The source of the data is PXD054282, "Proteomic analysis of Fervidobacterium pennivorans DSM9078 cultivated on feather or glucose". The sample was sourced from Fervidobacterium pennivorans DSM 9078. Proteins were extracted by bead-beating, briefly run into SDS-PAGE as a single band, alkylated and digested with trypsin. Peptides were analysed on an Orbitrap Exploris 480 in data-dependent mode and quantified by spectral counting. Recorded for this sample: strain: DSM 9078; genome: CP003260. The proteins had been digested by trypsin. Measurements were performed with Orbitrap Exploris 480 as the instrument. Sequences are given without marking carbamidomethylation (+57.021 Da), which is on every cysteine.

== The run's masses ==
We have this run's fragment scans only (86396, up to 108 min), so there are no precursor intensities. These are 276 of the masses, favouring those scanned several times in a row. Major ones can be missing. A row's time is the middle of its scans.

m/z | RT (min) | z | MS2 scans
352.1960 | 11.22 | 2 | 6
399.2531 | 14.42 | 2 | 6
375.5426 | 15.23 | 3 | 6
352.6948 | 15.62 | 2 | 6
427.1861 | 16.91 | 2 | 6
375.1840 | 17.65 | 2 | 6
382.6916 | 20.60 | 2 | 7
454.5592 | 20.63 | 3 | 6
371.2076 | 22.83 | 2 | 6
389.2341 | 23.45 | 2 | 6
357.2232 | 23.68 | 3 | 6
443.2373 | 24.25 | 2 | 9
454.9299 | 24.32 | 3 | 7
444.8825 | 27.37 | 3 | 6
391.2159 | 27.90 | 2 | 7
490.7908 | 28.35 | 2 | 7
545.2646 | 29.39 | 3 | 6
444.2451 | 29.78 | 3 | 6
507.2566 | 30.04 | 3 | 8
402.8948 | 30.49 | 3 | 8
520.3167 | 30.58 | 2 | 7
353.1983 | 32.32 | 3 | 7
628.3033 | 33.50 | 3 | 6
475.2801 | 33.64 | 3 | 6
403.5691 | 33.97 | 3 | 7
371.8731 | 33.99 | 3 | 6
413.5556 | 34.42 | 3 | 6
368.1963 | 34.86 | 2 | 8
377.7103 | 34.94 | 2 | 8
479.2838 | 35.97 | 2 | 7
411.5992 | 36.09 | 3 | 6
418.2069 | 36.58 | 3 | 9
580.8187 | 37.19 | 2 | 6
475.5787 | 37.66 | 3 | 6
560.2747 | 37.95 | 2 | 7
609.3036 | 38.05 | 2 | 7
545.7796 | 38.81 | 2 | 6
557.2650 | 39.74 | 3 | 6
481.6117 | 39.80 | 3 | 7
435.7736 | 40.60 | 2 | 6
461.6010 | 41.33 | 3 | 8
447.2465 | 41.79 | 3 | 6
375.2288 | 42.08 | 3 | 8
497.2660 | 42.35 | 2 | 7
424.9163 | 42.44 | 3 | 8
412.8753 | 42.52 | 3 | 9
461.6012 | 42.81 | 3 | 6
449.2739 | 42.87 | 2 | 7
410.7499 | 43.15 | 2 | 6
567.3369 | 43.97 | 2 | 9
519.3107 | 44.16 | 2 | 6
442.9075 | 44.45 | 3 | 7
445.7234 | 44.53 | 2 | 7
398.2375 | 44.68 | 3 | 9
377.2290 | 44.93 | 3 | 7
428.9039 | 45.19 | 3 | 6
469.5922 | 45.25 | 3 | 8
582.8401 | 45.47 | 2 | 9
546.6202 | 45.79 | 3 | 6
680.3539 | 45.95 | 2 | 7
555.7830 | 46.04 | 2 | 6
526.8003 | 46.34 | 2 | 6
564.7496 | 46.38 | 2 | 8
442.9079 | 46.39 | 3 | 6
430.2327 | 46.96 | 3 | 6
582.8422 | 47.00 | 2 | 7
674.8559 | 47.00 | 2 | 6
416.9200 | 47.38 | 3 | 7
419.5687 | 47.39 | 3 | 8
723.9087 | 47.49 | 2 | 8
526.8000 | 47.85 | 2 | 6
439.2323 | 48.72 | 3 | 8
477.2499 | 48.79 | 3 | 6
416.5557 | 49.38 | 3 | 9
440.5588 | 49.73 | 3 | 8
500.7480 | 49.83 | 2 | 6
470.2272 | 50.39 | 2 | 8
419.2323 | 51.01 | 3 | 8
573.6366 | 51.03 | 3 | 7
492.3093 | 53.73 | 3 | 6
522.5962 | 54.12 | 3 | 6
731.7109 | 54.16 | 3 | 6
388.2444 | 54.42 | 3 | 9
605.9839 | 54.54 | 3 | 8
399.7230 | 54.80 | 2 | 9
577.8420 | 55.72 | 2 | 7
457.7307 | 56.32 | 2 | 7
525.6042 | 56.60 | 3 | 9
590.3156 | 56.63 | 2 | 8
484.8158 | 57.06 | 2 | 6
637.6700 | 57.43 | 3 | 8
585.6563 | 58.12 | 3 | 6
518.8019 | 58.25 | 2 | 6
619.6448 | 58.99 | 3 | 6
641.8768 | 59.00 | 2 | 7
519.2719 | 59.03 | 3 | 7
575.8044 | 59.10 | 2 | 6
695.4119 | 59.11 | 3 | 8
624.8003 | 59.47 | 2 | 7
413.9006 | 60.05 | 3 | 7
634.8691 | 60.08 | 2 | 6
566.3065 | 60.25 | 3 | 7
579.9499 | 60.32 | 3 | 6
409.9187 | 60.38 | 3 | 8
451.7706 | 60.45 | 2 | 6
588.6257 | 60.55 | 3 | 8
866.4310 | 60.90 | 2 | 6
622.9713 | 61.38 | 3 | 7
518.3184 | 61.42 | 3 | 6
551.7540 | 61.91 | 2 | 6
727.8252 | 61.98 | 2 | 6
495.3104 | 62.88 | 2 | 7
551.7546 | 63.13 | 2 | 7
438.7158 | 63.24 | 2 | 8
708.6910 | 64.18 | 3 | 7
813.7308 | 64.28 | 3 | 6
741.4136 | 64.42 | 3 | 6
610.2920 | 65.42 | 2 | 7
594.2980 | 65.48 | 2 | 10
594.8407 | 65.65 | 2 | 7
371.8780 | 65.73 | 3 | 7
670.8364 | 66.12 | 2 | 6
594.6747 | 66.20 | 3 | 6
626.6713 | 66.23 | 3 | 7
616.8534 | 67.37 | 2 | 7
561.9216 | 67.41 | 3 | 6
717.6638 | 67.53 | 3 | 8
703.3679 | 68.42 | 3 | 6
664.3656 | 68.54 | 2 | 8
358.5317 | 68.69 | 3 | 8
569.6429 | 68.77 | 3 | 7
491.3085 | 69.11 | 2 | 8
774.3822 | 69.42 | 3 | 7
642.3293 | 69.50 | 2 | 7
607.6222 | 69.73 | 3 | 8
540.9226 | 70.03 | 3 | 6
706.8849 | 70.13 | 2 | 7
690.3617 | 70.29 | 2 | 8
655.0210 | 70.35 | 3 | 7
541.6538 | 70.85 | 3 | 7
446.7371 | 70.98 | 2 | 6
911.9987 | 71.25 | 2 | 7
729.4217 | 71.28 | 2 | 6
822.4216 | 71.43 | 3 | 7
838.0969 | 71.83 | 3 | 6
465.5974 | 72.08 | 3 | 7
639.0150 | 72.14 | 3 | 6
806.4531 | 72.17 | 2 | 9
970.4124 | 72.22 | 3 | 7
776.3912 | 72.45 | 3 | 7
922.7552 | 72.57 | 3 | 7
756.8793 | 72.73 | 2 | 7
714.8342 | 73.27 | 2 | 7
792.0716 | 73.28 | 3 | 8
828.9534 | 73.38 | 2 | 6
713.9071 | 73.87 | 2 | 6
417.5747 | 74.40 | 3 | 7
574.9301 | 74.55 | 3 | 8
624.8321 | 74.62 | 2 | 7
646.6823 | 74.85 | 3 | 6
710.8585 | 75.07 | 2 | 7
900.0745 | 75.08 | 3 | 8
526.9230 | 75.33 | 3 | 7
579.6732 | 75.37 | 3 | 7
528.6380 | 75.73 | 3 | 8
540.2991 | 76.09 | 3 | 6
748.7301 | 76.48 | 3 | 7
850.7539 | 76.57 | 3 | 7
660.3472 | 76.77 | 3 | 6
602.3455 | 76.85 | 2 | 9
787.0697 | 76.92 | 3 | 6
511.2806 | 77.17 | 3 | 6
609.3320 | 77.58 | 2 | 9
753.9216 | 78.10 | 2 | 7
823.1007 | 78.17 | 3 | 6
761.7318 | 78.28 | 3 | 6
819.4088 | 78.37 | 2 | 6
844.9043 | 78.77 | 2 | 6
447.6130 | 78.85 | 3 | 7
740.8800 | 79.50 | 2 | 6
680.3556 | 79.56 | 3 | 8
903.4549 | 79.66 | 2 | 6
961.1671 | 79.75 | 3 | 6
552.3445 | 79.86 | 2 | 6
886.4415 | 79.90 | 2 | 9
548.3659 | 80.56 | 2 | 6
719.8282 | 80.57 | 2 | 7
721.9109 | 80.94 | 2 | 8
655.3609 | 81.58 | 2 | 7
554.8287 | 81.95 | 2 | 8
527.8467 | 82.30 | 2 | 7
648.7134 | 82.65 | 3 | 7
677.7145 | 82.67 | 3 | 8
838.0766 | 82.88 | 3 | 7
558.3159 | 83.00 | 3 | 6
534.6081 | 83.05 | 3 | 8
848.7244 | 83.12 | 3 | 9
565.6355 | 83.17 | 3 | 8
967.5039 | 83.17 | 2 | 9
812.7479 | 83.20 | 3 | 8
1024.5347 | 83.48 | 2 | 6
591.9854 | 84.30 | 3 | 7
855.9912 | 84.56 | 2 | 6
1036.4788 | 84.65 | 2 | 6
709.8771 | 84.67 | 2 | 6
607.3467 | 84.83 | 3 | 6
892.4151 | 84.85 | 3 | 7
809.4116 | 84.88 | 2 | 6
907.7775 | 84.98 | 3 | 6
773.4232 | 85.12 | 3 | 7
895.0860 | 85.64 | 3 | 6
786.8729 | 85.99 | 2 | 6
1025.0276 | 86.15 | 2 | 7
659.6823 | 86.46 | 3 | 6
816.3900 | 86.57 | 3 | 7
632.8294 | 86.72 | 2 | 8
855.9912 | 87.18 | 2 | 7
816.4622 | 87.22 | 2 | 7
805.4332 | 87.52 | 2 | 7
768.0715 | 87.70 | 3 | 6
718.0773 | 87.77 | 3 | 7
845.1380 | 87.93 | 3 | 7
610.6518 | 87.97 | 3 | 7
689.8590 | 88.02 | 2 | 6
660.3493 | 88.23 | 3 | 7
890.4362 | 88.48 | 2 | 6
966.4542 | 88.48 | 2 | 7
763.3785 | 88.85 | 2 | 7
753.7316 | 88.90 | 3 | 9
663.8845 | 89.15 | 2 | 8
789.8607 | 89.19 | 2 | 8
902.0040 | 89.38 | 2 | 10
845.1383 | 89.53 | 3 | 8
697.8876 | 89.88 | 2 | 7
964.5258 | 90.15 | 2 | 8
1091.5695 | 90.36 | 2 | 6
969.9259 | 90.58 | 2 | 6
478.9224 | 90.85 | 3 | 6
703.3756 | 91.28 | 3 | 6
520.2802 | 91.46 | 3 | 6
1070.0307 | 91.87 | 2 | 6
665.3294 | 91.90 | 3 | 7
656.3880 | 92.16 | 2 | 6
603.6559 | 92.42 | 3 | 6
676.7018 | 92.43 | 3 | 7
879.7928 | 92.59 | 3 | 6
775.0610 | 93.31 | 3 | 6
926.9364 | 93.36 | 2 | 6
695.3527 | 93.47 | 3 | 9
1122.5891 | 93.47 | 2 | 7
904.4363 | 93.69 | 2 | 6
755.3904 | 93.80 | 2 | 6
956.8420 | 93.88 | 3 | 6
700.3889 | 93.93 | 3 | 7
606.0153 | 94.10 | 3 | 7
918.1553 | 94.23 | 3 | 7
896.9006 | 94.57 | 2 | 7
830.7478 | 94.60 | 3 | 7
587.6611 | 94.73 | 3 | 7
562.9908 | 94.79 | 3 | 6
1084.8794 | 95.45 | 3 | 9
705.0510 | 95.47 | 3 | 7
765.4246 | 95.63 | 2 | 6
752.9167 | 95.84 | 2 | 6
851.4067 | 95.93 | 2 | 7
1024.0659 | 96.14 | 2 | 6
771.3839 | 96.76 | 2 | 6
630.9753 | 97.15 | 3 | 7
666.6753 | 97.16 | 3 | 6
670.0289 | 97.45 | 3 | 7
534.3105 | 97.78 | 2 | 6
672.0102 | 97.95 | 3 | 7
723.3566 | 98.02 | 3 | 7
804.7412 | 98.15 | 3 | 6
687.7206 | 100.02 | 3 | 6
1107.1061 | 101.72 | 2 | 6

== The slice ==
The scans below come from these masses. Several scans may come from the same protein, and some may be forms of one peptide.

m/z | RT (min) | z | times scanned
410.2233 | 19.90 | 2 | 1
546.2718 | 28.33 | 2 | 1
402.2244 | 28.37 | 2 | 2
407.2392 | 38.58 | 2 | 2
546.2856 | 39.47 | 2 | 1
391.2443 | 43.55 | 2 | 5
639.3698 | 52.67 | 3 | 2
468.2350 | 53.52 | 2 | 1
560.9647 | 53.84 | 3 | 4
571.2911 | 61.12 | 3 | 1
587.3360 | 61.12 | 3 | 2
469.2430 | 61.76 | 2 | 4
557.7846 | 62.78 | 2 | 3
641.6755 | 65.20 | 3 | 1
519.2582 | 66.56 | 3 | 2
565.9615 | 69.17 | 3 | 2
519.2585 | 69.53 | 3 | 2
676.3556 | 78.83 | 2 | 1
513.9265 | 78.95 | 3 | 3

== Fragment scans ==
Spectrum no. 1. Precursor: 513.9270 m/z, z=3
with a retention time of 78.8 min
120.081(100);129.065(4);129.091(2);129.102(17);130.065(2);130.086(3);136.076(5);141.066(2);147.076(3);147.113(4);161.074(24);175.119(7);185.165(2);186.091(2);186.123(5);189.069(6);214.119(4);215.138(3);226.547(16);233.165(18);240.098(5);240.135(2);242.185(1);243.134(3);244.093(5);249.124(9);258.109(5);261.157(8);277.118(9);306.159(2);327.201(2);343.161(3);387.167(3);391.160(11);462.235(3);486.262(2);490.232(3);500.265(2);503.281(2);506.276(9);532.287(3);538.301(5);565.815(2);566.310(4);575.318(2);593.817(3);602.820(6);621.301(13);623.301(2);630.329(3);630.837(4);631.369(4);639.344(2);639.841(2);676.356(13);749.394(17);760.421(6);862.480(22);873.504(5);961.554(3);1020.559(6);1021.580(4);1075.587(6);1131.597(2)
Fragment annotation:
120.081 → F immonium
161.074 → a2
175.119 → y1
186.123 → NV-CO internal
189.069 → b2
214.119 → NV internal
242.185 → LK internal
244.093 → EN internal
249.124 → FE-CO internal
277.118 → FE internal
306.159 → y2
327.201 → NVL internal
343.161 → ENV internal
391.160 → FEN internal
490.232 → FENV internal
506.276 → y4
538.301 → y9++
593.817 → y10-H2O++
602.820 → y10++
621.301 → y5
676.356 → y11++
749.394 → y6
862.480 → y7
961.554 → y8
1075.587 → y9
Putative IDs:
  GMFENVLKDSIMR, high
Source protein: Nicotinate-nucleotide--dimethylbenzimidazole phosphoribosyltransferase (cobT, H9UE14)

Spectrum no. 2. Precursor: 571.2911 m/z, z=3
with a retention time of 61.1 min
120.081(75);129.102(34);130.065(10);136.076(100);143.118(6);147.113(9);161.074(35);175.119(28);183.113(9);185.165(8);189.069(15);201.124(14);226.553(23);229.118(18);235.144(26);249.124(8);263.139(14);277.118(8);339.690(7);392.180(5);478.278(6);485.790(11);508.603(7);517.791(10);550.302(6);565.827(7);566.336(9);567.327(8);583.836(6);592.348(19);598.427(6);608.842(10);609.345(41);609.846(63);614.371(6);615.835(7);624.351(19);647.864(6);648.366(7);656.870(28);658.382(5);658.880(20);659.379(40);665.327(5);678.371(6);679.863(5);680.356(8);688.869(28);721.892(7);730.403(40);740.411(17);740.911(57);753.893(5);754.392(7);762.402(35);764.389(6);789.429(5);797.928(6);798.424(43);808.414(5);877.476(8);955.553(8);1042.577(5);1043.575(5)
Relative to scan 1, this peptide measures about 172.09 Da heavier. Shared peaks include that scan's b2 and y1. Moved by the same mass, divided by the ion's charge: scan 1's y4 to 678.371 (y5 here), y9++ to 624.351 (y10++ here), y10++ to 688.869 (y11++ here), y11++ to 762.402 (y12++ here).
Fragment annotation:
120.081 → F immonium
161.074 → a2
175.119 → y1
189.069 → b2
339.690 → y5++
485.790 → y8-CH4SO++
508.603 → y12+++
517.791 → y8++
567.327 → y9++
592.348 → y10-CH4SO++
614.371 → y5-CH4SO
615.835 → y10-NH3++
624.351 → y10++
656.870 → y11-CH4SO++
678.371 → y5
679.863 → y11-H2O++
680.356 → y11-NH3++
688.869 → y11++
730.403 → y12-CH4SO++
753.893 → y12-NH3++
754.392 → y12-NH3++ isotope
762.402 → y12++
Putative IDs:
  GMFENVLKDSIM[Oxidation]RR, high
Source protein: Nicotinate-nucleotide--dimethylbenzimidazole phosphoribosyltransferase (cobT, H9UE14)

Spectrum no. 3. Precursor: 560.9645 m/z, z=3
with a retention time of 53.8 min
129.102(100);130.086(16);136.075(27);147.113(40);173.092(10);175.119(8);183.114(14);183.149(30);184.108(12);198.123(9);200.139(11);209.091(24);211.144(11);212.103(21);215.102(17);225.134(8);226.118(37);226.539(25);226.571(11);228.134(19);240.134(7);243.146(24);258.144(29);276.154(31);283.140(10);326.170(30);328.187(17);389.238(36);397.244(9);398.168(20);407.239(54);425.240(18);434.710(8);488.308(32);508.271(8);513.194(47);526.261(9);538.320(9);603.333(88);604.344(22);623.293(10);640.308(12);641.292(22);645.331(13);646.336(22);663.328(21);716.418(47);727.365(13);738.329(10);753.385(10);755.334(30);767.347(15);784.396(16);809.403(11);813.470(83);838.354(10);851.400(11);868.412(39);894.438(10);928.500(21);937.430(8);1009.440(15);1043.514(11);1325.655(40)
Fragment annotation:
129.102 → y1-H2O
130.086 → y1-NH3
147.113 → y1
183.149 → PI-CO internal
184.108 → PN-CO internal
200.139 → a2
211.144 → PI internal
212.103 → PN internal
215.102 → DV internal
228.134 → b2
243.146 → NK internal
258.144 → y2-H2O
276.154 → y2
283.140 → PNA internal
326.170 → DPI internal
328.187 → IDV internal
389.238 → y3
398.168 → PNAD internal
407.239 → y7++
425.240 → PIDV internal
434.710 → b8++
488.308 → y4
513.194 → PNADD internal
538.320 → PIDVL internal
603.333 → y5
663.328 → y12++
716.418 → y6
753.385 → b7
784.396 → y14++
813.470 → y7
868.412 → b8
928.500 → y8
1043.514 → y9
1325.655 → y12
Putative IDs:
  INKPNADDPIDVLEK, high
Source protein: Nicotinate-nucleotide--dimethylbenzimidazole phosphoribosyltransferase (cobT, H9UE14)

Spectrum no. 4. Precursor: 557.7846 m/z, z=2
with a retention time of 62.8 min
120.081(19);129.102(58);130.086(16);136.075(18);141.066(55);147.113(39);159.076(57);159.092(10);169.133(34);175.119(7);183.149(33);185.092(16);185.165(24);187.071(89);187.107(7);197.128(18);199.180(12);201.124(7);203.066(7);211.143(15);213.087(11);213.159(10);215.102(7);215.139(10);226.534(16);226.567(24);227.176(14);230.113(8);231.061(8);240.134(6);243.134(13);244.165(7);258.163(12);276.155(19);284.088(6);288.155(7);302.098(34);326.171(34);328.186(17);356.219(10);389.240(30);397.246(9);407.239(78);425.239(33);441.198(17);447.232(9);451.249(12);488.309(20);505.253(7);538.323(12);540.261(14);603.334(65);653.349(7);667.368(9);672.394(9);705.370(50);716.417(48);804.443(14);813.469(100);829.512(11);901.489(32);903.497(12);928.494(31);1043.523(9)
Against scan 3, the neutral mass is about 566.32 Da lighter. Shared peaks include that scan's y3, y4, y5, y6, y7, y7++, y8 and y9. Shifted by that mass: scan 3's b7 to 187.071 (b2 here), b8 to 302.098 (b3 here).
Fragment annotation:
129.102 → y1-H2O
130.086 → y1-NH3
147.113 → y1
159.076 → a2
183.149 → PI-CO internal
185.092 → DP-CO internal
185.165 → VL-CO internal
187.071 → b2
187.107 → DV-CO internal
203.066 → DD-CO internal
211.143 → PI internal
213.087 → DP internal
213.159 → VL internal
215.102 → DV internal
215.139 → LE-CO internal
231.061 → DD internal
243.134 → LE internal
276.155 → y2
284.088 → b3-H2O
302.098 → b3
326.171 → DPI internal
328.186 → IDV internal
389.240 → y3
407.239 → y7++
425.239 → PIDV internal
441.198 → DDPI internal
488.309 → y4
538.323 → PIDVL internal
603.334 → y5
667.368 → PIDVLE internal
716.417 → y6
813.469 → y7
928.494 → y8
1043.523 → y9
Putative IDs:
  ADDPIDVLEK, high
Source protein: Nicotinate-nucleotide--dimethylbenzimidazole phosphoribosyltransferase (cobT, H9UE14)

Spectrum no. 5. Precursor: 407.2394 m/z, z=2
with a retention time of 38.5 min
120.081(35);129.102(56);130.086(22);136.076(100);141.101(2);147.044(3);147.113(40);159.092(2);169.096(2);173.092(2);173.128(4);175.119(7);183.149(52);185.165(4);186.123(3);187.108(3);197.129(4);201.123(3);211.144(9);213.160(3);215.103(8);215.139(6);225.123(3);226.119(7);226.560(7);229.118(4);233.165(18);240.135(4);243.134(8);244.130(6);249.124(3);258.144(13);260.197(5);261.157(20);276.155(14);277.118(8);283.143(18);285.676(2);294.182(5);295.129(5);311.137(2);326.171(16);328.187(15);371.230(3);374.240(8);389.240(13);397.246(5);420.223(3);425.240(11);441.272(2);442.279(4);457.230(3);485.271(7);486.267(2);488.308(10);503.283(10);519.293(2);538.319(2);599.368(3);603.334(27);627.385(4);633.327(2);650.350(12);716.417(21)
Fragment annotation:
129.102 → y1-H2O
130.086 → y1-NH3
147.113 → y1
183.149 → a2
211.144 → b2
258.144 → y2-H2O
276.155 → y2
326.171 → b3
328.187 → LDV internal
371.230 → y3-H2O
389.240 → y3
397.246 → a4
425.240 → b4
441.272 → LDVL internal
457.230 → DVLE internal
488.308 → y4
538.319 → b5
603.334 → y5
716.417 → y6
Putative IDs:
  PLDVLEK, low
  PIDVLEK, low
I/L variants: identical fragment masses.
Source protein: Nicotinate-nucleotide--dimethylbenzimidazole phosphoribosyltransferase (cobT, H9UE14)

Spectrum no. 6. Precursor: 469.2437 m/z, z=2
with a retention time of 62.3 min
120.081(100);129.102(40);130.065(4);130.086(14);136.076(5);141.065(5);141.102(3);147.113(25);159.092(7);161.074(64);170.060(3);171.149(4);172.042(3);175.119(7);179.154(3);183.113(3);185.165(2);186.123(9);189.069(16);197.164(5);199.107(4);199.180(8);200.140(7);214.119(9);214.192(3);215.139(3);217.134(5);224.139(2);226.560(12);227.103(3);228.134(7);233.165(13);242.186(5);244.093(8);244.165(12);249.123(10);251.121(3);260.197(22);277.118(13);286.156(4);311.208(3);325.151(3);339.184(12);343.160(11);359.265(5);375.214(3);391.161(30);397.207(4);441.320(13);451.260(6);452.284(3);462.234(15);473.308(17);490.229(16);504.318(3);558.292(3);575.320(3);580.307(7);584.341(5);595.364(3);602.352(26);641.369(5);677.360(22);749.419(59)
Against scan 1, this peptide measures about 602.29 Da lighter. Recurring here: that scan's b2. Shifted by that mass, divided by the ion's charge: scan 1's y6 to 147.113 (y1 here), y7 to 260.197 (y2 here), y8 to 359.265 (y3 here), y9 to 473.308 (y4 here), y11++ to 375.214 (y6++ here).
Fragment annotation:
120.081 → F immonium
129.102 → y1-H2O
130.086 → y1-NH3
147.113 → y1
161.074 → a2
186.123 → NV-CO internal
189.069 → b2
214.119 → NV internal
242.186 → y2-H2O
244.093 → EN internal
249.123 → FE-CO internal
260.197 → y2
277.118 → FE internal
325.151 → ENV-H2O internal
343.160 → ENV internal
359.265 → y3
375.214 → y6++
391.161 → FEN internal
473.308 → y4
490.229 → FENV internal
584.341 → y5-H2O
602.352 → y5
749.419 → y6
Putative IDs:
  GMFENVLK, high
Source protein: Nicotinate-nucleotide--dimethylbenzimidazole phosphoribosyltransferase (cobT, H9UE14)

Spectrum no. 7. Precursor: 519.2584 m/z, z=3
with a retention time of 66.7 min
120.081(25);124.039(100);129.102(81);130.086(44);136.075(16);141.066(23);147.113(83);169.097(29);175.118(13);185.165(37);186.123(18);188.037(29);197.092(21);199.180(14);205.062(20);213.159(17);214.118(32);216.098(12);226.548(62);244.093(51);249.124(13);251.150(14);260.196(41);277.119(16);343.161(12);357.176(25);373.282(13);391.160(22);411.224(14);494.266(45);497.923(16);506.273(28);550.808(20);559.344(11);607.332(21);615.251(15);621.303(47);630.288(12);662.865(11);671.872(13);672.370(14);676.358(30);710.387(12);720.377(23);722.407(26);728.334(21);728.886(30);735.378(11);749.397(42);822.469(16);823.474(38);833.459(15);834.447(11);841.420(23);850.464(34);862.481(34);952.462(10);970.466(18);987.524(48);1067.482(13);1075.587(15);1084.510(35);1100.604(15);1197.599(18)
Against scan 1, the neutral mass is about 15.99 Da heavier. The peaks in common include that scan's y1, y4, y5, y6, y7, y9 and y11++. Moved by the same mass: scan 1's b2 to 205.062.
Fragment annotation:
120.081 → F immonium
141.066 → b2-CH4SO
175.118 → y1
205.062 → b2
497.923 → precursor-CH4SO+++
506.273 → y4
621.303 → y5
630.288 → b6-CH4SO
676.358 → y11++
749.397 → y6
862.481 → y7
1075.587 → y9
Putative IDs:
  GM[Oxidation]FENVLKDSIMR, high
Source protein: Nicotinate-nucleotide--dimethylbenzimidazole phosphoribosyltransferase (cobT, H9UE14)
Probable co-eluting peptide: VNELLHQYADIIK [z=3] - y1 147.113, b2 214.118, y2 260.196, b3 343.161, y3 373.282, y5 559.344, y6 722.407, b7 834.447, y7 850.464, y8 987.524, y9 1100.604

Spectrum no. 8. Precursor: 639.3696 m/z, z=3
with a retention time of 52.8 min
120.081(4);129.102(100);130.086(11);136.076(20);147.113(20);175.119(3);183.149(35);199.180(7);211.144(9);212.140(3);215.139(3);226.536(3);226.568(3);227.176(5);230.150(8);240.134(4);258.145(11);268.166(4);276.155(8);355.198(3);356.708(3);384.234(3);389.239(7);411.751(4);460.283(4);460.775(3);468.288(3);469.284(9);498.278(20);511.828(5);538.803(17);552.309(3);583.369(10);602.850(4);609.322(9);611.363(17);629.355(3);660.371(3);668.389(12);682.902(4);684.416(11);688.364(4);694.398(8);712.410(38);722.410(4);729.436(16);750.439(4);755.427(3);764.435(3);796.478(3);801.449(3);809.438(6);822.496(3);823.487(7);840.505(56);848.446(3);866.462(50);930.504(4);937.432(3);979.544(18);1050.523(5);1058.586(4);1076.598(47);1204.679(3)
Fragment annotation:
129.102 → y1-H2O
130.086 → y1-NH3
136.076 → Y immonium
147.113 → y1
183.149 → PI-CO internal
211.144 → PI internal
212.140 → TK-H2O internal
215.139 → LT internal
230.150 → TK internal
258.145 → y2-H2O
268.166 → PIG internal
276.155 → y2
355.198 → PIGS internal
356.708 → b6++
384.234 → b3
389.239 → y3
411.751 → b7-H2O++
469.284 → b8++
498.278 → b4
538.803 → y10++
583.369 → a5
602.850 → y11++
609.322 → y5
611.363 → b5
682.902 → b13++
684.416 → a6
694.398 → b6-H2O
712.410 → b6
722.410 → y6
755.427 → b14-H2O++
764.435 → b14++
809.438 → y7
822.496 → b7-H2O
840.505 → b7
848.446 → y8-H2O
866.462 → y8
979.544 → y9
1058.586 → y10-H2O
1076.598 → y10
Putative IDs:
  RLNNLTKPIGSLGYLEK, high
Source protein: Nicotinate-nucleotide--dimethylbenzimidazole phosphoribosyltransferase (cobT, H9UE14)

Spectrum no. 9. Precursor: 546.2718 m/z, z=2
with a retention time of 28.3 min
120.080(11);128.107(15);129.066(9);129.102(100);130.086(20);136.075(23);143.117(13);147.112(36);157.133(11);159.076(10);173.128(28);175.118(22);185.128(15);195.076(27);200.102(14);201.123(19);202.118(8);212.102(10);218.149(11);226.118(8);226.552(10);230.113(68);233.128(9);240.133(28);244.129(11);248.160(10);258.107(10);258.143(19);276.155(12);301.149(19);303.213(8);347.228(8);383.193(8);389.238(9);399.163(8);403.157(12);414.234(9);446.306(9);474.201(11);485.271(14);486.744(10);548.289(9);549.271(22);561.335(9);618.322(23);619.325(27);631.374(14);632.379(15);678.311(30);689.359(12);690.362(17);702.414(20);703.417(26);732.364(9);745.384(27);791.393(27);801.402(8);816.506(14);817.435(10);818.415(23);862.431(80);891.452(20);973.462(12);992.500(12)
Fragment annotation:
129.102 → y1-H2O
130.086 → y1-NH3
147.112 → y1
202.118 → a2
212.102 → b2-H2O
230.113 → b2
258.143 → y2-H2O
276.155 → y2
301.149 → b3
389.238 → y3
414.234 → b4
474.201 → AIEC internal
486.744 → y8-H2O++
549.271 → y4
678.311 → y5
791.393 → y6
862.431 → y7
973.462 → y8-NH3
Putative IDs:
  TQAIECIEK, high
Source protein: Nicotinate-nucleotide--dimethylbenzimidazole phosphoribosyltransferase (cobT, H9UE14)

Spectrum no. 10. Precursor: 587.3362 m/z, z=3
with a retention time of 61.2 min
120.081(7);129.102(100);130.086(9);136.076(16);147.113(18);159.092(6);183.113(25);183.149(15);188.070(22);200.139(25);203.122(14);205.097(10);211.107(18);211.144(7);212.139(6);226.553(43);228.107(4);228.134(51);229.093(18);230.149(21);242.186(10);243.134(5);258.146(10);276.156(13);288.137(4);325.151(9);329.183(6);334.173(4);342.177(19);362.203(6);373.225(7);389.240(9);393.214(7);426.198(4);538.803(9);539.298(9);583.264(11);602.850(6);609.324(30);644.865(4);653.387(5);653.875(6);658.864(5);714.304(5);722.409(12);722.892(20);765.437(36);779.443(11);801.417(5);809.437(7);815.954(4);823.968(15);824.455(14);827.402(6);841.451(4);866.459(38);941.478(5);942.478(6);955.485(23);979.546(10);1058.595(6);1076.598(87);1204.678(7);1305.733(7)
Relative to scan 8, the neutral mass is about 156.10 Da lighter. Recurring here: that scan's y5, y6, y7, y8, y9, y10, y10++ and y11++. Moved by the same mass: that scan's b3 to 228.134 (b2 here), b4 to 342.177 (b3 here).
Fragment annotation:
129.102 → y1-H2O
130.086 → y1-NH3
136.076 → Y immonium
147.113 → y1
183.149 → PI-CO internal
200.139 → a2
211.107 → b2-NH3
211.144 → PI internal
212.139 → TK-H2O internal
228.134 → b2
229.093 → NN internal
230.149 → TK internal
243.134 → LE internal
258.146 → y2-H2O
276.156 → y2
325.151 → b3-NH3
329.183 → NLT internal
342.177 → b3
389.240 → y3
538.803 → y10++
602.850 → y11++
609.324 → y5
644.865 → y12-NH3++
722.409 → y6
809.437 → y7
866.459 → y8
979.546 → y9
1058.595 → y10-H2O
1076.598 → y10
1305.733 → y12
Putative IDs:
  LNNLTKPIGSLGYLEK, high
Source protein: Nicotinate-nucleotide--dimethylbenzimidazole phosphoribosyltransferase (cobT, H9UE14)

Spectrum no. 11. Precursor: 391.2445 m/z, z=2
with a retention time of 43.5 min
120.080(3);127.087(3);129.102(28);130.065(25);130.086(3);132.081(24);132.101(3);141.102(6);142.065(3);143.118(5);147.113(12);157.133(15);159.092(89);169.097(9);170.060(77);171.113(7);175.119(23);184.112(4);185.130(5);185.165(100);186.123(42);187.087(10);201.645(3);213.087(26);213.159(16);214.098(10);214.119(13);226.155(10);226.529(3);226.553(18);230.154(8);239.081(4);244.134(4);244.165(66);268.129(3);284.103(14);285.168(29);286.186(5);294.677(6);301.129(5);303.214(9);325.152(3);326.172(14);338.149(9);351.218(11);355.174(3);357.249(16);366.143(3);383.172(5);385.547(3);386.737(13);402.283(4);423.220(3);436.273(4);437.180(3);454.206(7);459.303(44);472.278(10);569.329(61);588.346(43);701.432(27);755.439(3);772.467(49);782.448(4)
Fragment annotation:
129.102 → y1-H2O
130.086 → y1-NH3
147.113 → y1
185.165 → a2
213.159 → b2
226.155 → y2-H2O
244.165 → y2
285.168 → y5++
326.172 → IPD internal
357.249 → y3
423.220 → PDLP internal
472.278 → y4
569.329 → y5
Putative IDs:
  VIPDLPK, high
Source protein: Nicotinate-nucleotide--dimethylbenzimidazole phosphoribosyltransferase (cobT, H9UE14)
Probable co-eluting peptide: WNVALEGVKR [z=3] - y1 175.119, b2 301.129, y2 303.214, y3 402.283, y4 459.303, y5 588.346, y6 701.432, y7 772.467

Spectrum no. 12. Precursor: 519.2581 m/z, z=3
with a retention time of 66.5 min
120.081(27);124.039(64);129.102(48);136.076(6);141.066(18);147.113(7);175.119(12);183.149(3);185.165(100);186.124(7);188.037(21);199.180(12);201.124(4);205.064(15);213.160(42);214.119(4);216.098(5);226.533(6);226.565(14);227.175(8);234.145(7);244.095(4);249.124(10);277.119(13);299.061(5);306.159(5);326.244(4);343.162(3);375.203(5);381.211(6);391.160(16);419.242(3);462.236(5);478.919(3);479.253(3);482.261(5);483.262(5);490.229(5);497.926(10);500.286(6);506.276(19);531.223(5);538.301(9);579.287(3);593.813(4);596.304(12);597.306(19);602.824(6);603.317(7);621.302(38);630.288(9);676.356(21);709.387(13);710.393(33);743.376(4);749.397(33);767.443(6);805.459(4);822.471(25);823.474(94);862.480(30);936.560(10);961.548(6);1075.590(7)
Same precursor as scan 7 and at about the same time. Recurring here: that scan's b2, y1, y4, y5, y6, y7, y9 and y11++.
Fragment annotation:
120.081 → F immonium
141.066 → b2-CH4SO
175.119 → y1
205.064 → b2
306.159 → y2
343.162 → ENV internal
375.203 → y6++
391.160 → FEN internal
419.242 → y3
490.229 → FENV internal
497.926 → precursor-CH4SO+++
506.276 → y4
531.223 → b5-CH4SO
538.301 → y9++
593.813 → y10-H2O++
602.824 → y10++
621.302 → y5
630.288 → b6-CH4SO
676.356 → y11++
743.376 → b7-CH4SO
749.397 → y6
862.480 → y7
961.548 → y8
1075.590 → y9
Putative IDs:
  GM[Oxidation]FENVLKDSIMR, high
Source protein: Nicotinate-nucleotide--dimethylbenzimidazole phosphoribosyltransferase (cobT, H9UE14)
Probable co-eluting peptide: VILLNTFSK [z=2] - y1 147.113, b2 213.160, y2 234.145, b3 326.244, y3 381.211, y4 482.261, y5 596.304, y6 709.387, y7 822.471

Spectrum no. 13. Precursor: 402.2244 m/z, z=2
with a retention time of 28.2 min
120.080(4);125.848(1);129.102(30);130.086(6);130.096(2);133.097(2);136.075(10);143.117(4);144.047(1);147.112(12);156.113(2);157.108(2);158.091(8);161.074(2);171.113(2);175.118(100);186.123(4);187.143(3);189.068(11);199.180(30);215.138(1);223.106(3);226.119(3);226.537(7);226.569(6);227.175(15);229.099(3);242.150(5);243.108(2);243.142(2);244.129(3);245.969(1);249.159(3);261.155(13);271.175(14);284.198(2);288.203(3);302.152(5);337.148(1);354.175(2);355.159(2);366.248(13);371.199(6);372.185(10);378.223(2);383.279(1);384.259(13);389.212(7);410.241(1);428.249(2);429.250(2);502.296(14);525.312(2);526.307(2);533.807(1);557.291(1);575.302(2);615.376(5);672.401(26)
Fragment annotation:
129.102 → y1-H2O
130.086 → y1-NH3
147.112 → y1
161.074 → a2
189.068 → b2
243.142 → y2-H2O
244.129 → y2-NH3
261.155 → y2
284.198 → GLI internal
302.152 → b3
371.199 → y3-H2O
372.185 → y3-NH3
389.212 → y3
502.296 → y4
615.376 → y5
672.401 → y6
Putative IDs:
  MGLIQNK, high
Source protein: Nicotinate-nucleotide--dimethylbenzimidazole phosphoribosyltransferase (cobT, H9UE14)

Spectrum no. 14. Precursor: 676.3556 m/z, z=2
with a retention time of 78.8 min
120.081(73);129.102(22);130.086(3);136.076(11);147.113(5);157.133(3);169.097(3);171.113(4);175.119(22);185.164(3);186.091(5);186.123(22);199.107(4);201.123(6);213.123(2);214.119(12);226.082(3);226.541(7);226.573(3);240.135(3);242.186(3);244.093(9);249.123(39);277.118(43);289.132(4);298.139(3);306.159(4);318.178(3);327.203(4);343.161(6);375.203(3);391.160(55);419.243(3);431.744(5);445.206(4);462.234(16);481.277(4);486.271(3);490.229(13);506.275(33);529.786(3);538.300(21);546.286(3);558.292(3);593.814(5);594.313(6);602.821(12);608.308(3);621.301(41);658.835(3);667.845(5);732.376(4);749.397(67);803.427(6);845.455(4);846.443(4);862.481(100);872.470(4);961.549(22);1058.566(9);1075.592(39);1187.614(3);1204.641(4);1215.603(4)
Relative to scan 1, this peptide measures about 188.06 Da lighter. Recurring here: scan 1's y4, y5, y6, y7, y8, y9, y9++ and y10++.
Fragment annotation:
120.081 → F immonium
175.119 → y1
186.123 → NV-CO internal
201.123 → SI internal
214.119 → NV internal
226.082 → EN-H2O internal
242.186 → LK internal
244.093 → EN internal
249.123 → a2
277.118 → b2
289.132 → y2-NH3
306.159 → y2
327.203 → NVL internal
343.161 → ENV internal
375.203 → y6++
391.160 → b3
419.243 → y3
431.744 → y7++
462.234 → a4
481.277 → y8++
490.229 → b4
506.275 → y4
529.786 → y9-NH3++
538.300 → y9++
593.814 → y10-H2O++
594.313 → y10-NH3++
602.821 → y10++
621.301 → y5
667.845 → precursor-NH3++
732.376 → y6-NH3
749.397 → y6
845.455 → y7-NH3
862.481 → y7
961.549 → y8
1058.566 → y9-NH3
1075.592 → y9
1187.614 → y10-NH3
1204.641 → y10
Putative IDs:
  FENVLKDSIMR, high
Source protein: Nicotinate-nucleotide--dimethylbenzimidazole phosphoribosyltransferase (cobT, H9UE14)

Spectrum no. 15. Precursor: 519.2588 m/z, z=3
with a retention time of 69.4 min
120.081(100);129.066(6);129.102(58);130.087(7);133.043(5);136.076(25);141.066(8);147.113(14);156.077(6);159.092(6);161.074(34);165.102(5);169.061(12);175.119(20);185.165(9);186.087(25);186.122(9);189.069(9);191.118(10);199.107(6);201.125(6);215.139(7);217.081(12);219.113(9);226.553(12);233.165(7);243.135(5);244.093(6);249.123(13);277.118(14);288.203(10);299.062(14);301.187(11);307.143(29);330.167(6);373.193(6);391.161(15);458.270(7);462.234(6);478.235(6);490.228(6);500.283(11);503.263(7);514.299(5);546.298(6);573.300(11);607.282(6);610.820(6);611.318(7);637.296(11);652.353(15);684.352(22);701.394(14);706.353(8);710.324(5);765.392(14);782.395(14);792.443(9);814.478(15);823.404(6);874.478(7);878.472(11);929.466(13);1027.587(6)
Relative to scan 1, the neutral mass is about 16.00 Da heavier. The peaks in common include scan 1's b2 and y1. Shifted by that mass, divided by the ion's charge: scan 1's y5 to 637.296, y6 to 765.392, y7 to 878.472, y9++ to 546.298, y10++ to 610.820.
Fragment annotation:
120.081 → F immonium
161.074 → a2
175.119 → y1
189.069 → b2
391.161 → FEN internal
458.270 → y4-CH4SO
490.228 → FENV internal
514.299 → y9-CH4SO++
546.298 → y9++
573.300 → y5-CH4SO
610.820 → y10++
611.318 → y10++ isotope
637.296 → y5
652.353 → y11-CH4SO++
684.352 → y11++
701.394 → y6-CH4SO
765.392 → y6
814.478 → y7-CH4SO
878.472 → y7
1027.587 → y9-CH4SO
Putative IDs:
  GMFENVLKDSIM[Oxidation]R, high
Source protein: Nicotinate-nucleotide--dimethylbenzimidazole phosphoribosyltransferase (cobT, H9UE14)

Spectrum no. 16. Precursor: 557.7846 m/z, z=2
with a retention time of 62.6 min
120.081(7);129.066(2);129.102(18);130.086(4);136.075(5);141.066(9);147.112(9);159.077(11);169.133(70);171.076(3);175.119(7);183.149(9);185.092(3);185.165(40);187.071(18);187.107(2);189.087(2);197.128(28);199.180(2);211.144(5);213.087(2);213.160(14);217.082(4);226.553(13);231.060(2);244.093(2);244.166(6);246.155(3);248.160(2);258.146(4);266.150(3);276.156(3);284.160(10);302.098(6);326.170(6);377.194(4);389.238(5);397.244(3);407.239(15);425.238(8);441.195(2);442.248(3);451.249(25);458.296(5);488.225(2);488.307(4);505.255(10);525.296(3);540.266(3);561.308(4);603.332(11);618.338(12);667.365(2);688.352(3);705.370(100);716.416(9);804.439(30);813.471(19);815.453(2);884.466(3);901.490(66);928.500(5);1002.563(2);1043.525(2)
Same precursor as scan 4 and at about the same time. Recurring here: that scan's y3, y4, y5, y6, y7, y7++, y8 and y9.
Fragment annotation:
129.102 → y1-H2O
130.086 → y1-NH3
147.112 → y1
159.077 → a2
187.071 → b2
258.146 → y2-H2O
276.156 → y2
302.098 → b3
389.238 → y3
407.239 → y7++
488.307 → y4
603.332 → y5
716.416 → y6
813.471 → y7
928.500 → y8
1043.525 → y9
Putative IDs:
  ADDPIDVLEK, high
Source protein: Nicotinate-nucleotide--dimethylbenzimidazole phosphoribosyltransferase (cobT, H9UE14)

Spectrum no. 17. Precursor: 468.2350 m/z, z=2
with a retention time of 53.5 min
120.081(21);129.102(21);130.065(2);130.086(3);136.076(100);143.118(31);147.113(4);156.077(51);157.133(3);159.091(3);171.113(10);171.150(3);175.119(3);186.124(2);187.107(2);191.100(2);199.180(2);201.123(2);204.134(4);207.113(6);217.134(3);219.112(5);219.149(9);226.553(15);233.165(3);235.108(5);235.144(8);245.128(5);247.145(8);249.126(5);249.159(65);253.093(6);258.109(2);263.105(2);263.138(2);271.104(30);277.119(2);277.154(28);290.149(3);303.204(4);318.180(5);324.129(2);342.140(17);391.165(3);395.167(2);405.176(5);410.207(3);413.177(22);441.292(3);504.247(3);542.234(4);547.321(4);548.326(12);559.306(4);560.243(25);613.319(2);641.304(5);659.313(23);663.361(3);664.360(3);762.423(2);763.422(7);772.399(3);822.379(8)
Fragment annotation:
120.081 → F immonium
136.076 → Y immonium
156.077 → y1
219.112 → FA internal
219.149 → VF-CO internal
235.144 → YV-CO internal
247.145 → VF internal
249.159 → a2
253.093 → y2-H2O
258.109 → AAD internal
263.138 → YV internal
271.104 → y2
277.154 → b2
290.149 → FAA internal
318.180 → VFA internal
324.129 → y3-H2O
342.140 → y3
395.167 → y4-H2O
405.176 → FAAD internal
410.207 → YVF internal
413.177 → y4
542.234 → y5-H2O
560.243 → y5
641.304 → y6-H2O
659.313 → y6
822.379 → y7
Putative IDs:
  IYVFAADH, high
Source protein: Nicotinate-nucleotide--dimethylbenzimidazole phosphoribosyltransferase (cobT, H9UE14)

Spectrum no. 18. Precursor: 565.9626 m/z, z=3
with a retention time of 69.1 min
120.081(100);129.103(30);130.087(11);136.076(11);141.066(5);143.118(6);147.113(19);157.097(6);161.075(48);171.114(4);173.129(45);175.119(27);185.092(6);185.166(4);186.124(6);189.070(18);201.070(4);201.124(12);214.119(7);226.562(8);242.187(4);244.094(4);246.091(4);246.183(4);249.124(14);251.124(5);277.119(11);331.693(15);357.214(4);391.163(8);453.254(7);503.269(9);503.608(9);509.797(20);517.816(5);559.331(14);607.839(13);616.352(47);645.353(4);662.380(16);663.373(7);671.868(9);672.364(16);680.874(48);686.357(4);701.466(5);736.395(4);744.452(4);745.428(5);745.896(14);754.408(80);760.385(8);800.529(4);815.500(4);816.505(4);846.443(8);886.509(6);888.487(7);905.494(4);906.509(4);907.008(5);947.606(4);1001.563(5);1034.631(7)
Relative to scan 2, this peptide measures about 15.99 Da lighter. Shared peaks include scan 2's b2 and y1. Moved by the same mass, divided by the ion's charge: scan 2's y5 to 662.380, y5++ to 331.693, y8++ to 509.797, y9++ to 559.331, y10++ to 616.352.
Fragment annotation:
120.081 → F immonium
161.075 → a2
173.129 → SI-CO internal
175.119 → y1
186.124 → NV-CO internal
189.070 → b2
201.124 → SI internal
214.119 → NV internal
242.187 → LK internal
244.094 → EN internal
249.124 → FE-CO internal
277.119 → FE internal
331.693 → y5++
357.214 → LKD internal
391.163 → FEN internal
453.254 → y7++
509.797 → y8++
559.331 → y9++
607.839 → y10-NH3++
616.352 → y10++
645.353 → y5-NH3
662.380 → y5
671.868 → y11-H2O++
672.364 → y11-NH3++
680.874 → y11++
745.896 → y12-NH3++
754.408 → y12++
760.385 → y6-NH3
905.494 → y7
1001.563 → y8-NH3
Putative IDs:
  GMFENVLKDSIMRR, high
Source protein: Nicotinate-nucleotide--dimethylbenzimidazole phosphoribosyltransferase (cobT, H9UE14)

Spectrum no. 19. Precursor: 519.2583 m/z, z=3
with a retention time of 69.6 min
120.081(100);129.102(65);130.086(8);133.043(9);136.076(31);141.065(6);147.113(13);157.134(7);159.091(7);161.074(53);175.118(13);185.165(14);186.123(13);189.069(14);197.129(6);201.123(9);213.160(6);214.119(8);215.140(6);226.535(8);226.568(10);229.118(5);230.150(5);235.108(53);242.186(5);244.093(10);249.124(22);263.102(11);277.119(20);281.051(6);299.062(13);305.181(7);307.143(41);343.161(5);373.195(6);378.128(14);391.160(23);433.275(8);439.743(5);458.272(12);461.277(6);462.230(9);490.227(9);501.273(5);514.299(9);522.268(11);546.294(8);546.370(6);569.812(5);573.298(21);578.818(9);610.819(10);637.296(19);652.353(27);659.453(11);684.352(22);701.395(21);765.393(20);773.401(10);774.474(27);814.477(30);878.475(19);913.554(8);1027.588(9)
Same precursor as scan 15 and at about the same time. Shared peaks include scan 15's b2, y1, y5, y6, y7, y9++, y10++ and y11++.
Fragment annotation:
120.081 → F immonium
161.074 → a2
175.118 → y1
189.069 → b2
343.161 → ENV internal
391.160 → FEN internal
439.743 → y7++
458.272 → y4-CH4SO
490.227 → FENV internal
514.299 → y9-CH4SO++
522.268 → y4
546.294 → y9++
573.298 → y5-CH4SO
578.818 → y10-CH4SO++
610.819 → y10++
637.296 → y5
652.353 → y11-CH4SO++
684.352 → y11++
701.395 → y6-CH4SO
765.393 → y6
814.477 → y7-CH4SO
878.475 → y7
1027.588 → y9-CH4SO
Putative IDs:
  GMFENVLKDSIM[Oxidation]R, high
Source protein: Nicotinate-nucleotide--dimethylbenzimidazole phosphoribosyltransferase (cobT, H9UE14)

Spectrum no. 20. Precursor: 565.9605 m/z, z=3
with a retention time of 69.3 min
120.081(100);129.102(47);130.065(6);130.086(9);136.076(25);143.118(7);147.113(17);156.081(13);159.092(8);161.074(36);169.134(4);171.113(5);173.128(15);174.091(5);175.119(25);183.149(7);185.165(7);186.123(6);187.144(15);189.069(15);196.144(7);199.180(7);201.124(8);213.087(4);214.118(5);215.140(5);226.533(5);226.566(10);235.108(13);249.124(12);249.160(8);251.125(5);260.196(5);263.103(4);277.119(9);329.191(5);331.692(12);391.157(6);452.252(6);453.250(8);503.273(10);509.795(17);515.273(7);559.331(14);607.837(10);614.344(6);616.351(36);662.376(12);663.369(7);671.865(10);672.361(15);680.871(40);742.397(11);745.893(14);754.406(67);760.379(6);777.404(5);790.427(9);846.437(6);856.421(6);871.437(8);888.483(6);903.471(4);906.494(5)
Same precursor as scan 18 and at about the same time. Recurring here: scan 18's y5, y5++, y7++, y8++, y9++, y10++, y11++ and y12++.
Fragment annotation:
120.081 → F immonium
161.074 → a2
173.128 → SI-CO internal
175.119 → y1
186.123 → NV-CO internal
189.069 → b2
201.124 → SI internal
214.118 → NV internal
249.124 → FE-CO internal
277.119 → FE internal
331.692 → y5++
453.250 → y7++
503.273 → y12+++
509.795 → y8++
559.331 → y9++
607.837 → y10-NH3++
616.351 → y10++
662.376 → y5
671.865 → y11-H2O++
672.361 → y11-NH3++
680.871 → y11++
745.893 → y12-NH3++
754.406 → y12++
760.379 → y6-NH3
777.404 → y6
Putative IDs:
  GMFENVLKDSIMRR, high
Source protein: Nicotinate-nucleotide--dimethylbenzimidazole phosphoribosyltransferase (cobT, H9UE14)

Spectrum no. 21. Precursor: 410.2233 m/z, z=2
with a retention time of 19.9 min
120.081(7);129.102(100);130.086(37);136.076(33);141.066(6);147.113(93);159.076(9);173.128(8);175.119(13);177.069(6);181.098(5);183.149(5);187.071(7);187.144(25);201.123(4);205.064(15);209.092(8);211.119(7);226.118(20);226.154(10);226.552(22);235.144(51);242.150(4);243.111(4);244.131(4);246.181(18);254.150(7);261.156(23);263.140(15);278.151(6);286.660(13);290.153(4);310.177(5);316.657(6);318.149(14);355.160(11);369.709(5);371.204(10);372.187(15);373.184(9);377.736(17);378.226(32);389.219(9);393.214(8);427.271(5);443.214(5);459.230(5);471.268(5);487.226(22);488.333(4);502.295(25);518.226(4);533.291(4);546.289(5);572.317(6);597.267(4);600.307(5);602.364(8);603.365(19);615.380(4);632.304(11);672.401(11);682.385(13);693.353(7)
Relative to scan 13, this peptide measures about 16.00 Da heavier. Shared peaks include scan 13's y1, y2, y3, y4, y5 and y6. Shifted by that mass: that scan's b2 to 205.064, b3 to 318.149.
Fragment annotation:
129.102 → y1-H2O
130.086 → y1-NH3
141.066 → b2-CH4SO
147.113 → y1
177.069 → a2
205.064 → b2
244.131 → y2-NH3
254.150 → b3-CH4SO
261.156 → y2
290.153 → a3
318.149 → b3
371.204 → y3-H2O
372.187 → y3-NH3
378.226 → precursor-CH4SO++
389.219 → y3
502.295 → y4
615.380 → y5
672.401 → y6
Putative IDs:
  M[Oxidation]GLIQNK, high
Source protein: Nicotinate-nucleotide--dimethylbenzimidazole phosphoribosyltransferase (cobT, H9UE14)

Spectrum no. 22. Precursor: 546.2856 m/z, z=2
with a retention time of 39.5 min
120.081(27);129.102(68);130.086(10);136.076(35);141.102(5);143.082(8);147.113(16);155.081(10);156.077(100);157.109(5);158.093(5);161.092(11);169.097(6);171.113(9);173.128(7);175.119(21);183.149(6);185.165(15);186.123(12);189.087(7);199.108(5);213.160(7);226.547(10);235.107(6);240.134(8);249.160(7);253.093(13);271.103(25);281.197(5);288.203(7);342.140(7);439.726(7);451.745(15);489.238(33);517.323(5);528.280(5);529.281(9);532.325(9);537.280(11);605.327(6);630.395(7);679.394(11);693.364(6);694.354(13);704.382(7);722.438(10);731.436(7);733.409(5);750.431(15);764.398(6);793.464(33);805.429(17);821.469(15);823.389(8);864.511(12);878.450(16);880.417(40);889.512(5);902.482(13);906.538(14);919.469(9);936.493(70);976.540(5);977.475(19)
Against scan 17, the neutral mass is about 156.10 Da heavier. Shared peaks include that scan's y1, y2 and y3.
Fragment annotation:
120.081 → F immonium
136.076 → Y immonium
156.077 → y1
253.093 → y2-H2O
271.103 → y2
342.140 → y3
532.325 → b4
537.280 → precursor-H2O++
679.394 → b5
722.438 → a6
733.409 → b6-NH3
750.431 → b6
821.469 → b7
919.469 → b8-NH3
936.493 → b8
Putative IDs:
  RIYVFAADH, high
Source protein: Nicotinate-nucleotide--dimethylbenzimidazole phosphoribosyltransferase (cobT, H9UE14)

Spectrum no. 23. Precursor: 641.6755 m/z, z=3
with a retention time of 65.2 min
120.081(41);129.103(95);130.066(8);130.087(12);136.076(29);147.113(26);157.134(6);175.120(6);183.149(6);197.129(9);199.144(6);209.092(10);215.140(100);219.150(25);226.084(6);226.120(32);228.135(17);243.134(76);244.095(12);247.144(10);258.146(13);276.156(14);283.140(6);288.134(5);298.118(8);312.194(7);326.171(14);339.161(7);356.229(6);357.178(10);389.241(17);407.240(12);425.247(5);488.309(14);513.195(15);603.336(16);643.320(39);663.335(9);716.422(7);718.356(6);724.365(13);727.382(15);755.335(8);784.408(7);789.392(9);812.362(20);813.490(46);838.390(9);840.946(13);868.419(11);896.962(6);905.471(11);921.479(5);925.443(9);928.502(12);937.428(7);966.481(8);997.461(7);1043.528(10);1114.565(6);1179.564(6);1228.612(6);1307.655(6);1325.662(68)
Against scan 3, this peptide measures about 242.13 Da heavier. Recurring here: that scan's y5, y6, y7++, y8, y9, y12, y12++ and y14++.
Fragment annotation:
129.103 → y1-H2O
130.087 → y1-NH3
147.113 → y1
215.140 → a2
228.135 → IN internal
243.134 → b2
258.146 → y2-H2O
276.156 → y2
283.140 → PNA internal
326.171 → DPI internal
356.229 → INK internal
357.178 → EIN internal
389.241 → y3
407.240 → y7++
488.309 → y4
513.195 → PNADD internal
603.336 → y5
663.335 → y12++
716.422 → y6
718.356 → b13++
727.382 → y13++
784.408 → y14++
840.946 → y15++
896.962 → y16-NH3++
905.471 → y16++
928.502 → y8
1043.528 → y9
1114.565 → y10
1228.612 → y11
1307.655 → y12-H2O
1325.662 → y12
Putative IDs:
  IEINKPNADDPIDVLEK, high
Source protein: Nicotinate-nucleotide--dimethylbenzimidazole phosphoribosyltransferase (cobT, H9UE14)

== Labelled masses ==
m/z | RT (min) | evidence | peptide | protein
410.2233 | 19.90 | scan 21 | M[Oxidation]GLIQNK | cobT
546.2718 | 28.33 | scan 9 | TQAIECIEK | cobT
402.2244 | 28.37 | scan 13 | MGLIQNK | cobT
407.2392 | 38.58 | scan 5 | PLDVLEK (I or L uncertain) | cobT
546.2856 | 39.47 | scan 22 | RIYVFAADH | cobT
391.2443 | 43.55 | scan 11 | VIPDLPK | cobT
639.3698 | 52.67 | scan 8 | RLNNLTKPIGSLGYLEK | cobT
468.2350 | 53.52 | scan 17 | IYVFAADH | cobT
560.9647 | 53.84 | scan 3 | INKPNADDPIDVLEK | cobT
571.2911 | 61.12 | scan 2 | GMFENVLKDSIM[Oxidation]RR | cobT
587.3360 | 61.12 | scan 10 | LNNLTKPIGSLGYLEK | cobT
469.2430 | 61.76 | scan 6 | GMFENVLK | cobT
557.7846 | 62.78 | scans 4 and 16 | ADDPIDVLEK | cobT
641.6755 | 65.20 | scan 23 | IEINKPNADDPIDVLEK | cobT
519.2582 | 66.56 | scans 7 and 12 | GM[Oxidation]FENVLKDSIMR | cobT
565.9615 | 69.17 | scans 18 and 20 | GMFENVLKDSIMRR | cobT
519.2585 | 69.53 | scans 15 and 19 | GMFENVLKDSIM[Oxidation]R | cobT
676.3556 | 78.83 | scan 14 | FENVLKDSIMR | cobT
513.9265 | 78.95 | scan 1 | GMFENVLKDSIMR | cobT

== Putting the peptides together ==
- Scans 1, 2, 3, 4, 5, 6, 7, 8, 9, 10, 11, 12, 13, 14, 15, 16, 17, 18, 19, 20, 21, 22 and 23: 15 peptides of Nicotinate-nucleotide--dimethylbenzimidazole phosphoribosyltransferase (cobT, H9UE14). These scans cover residues 4-33, 38-51, 54-62, 141-149 and 215-231 of its 347 residues.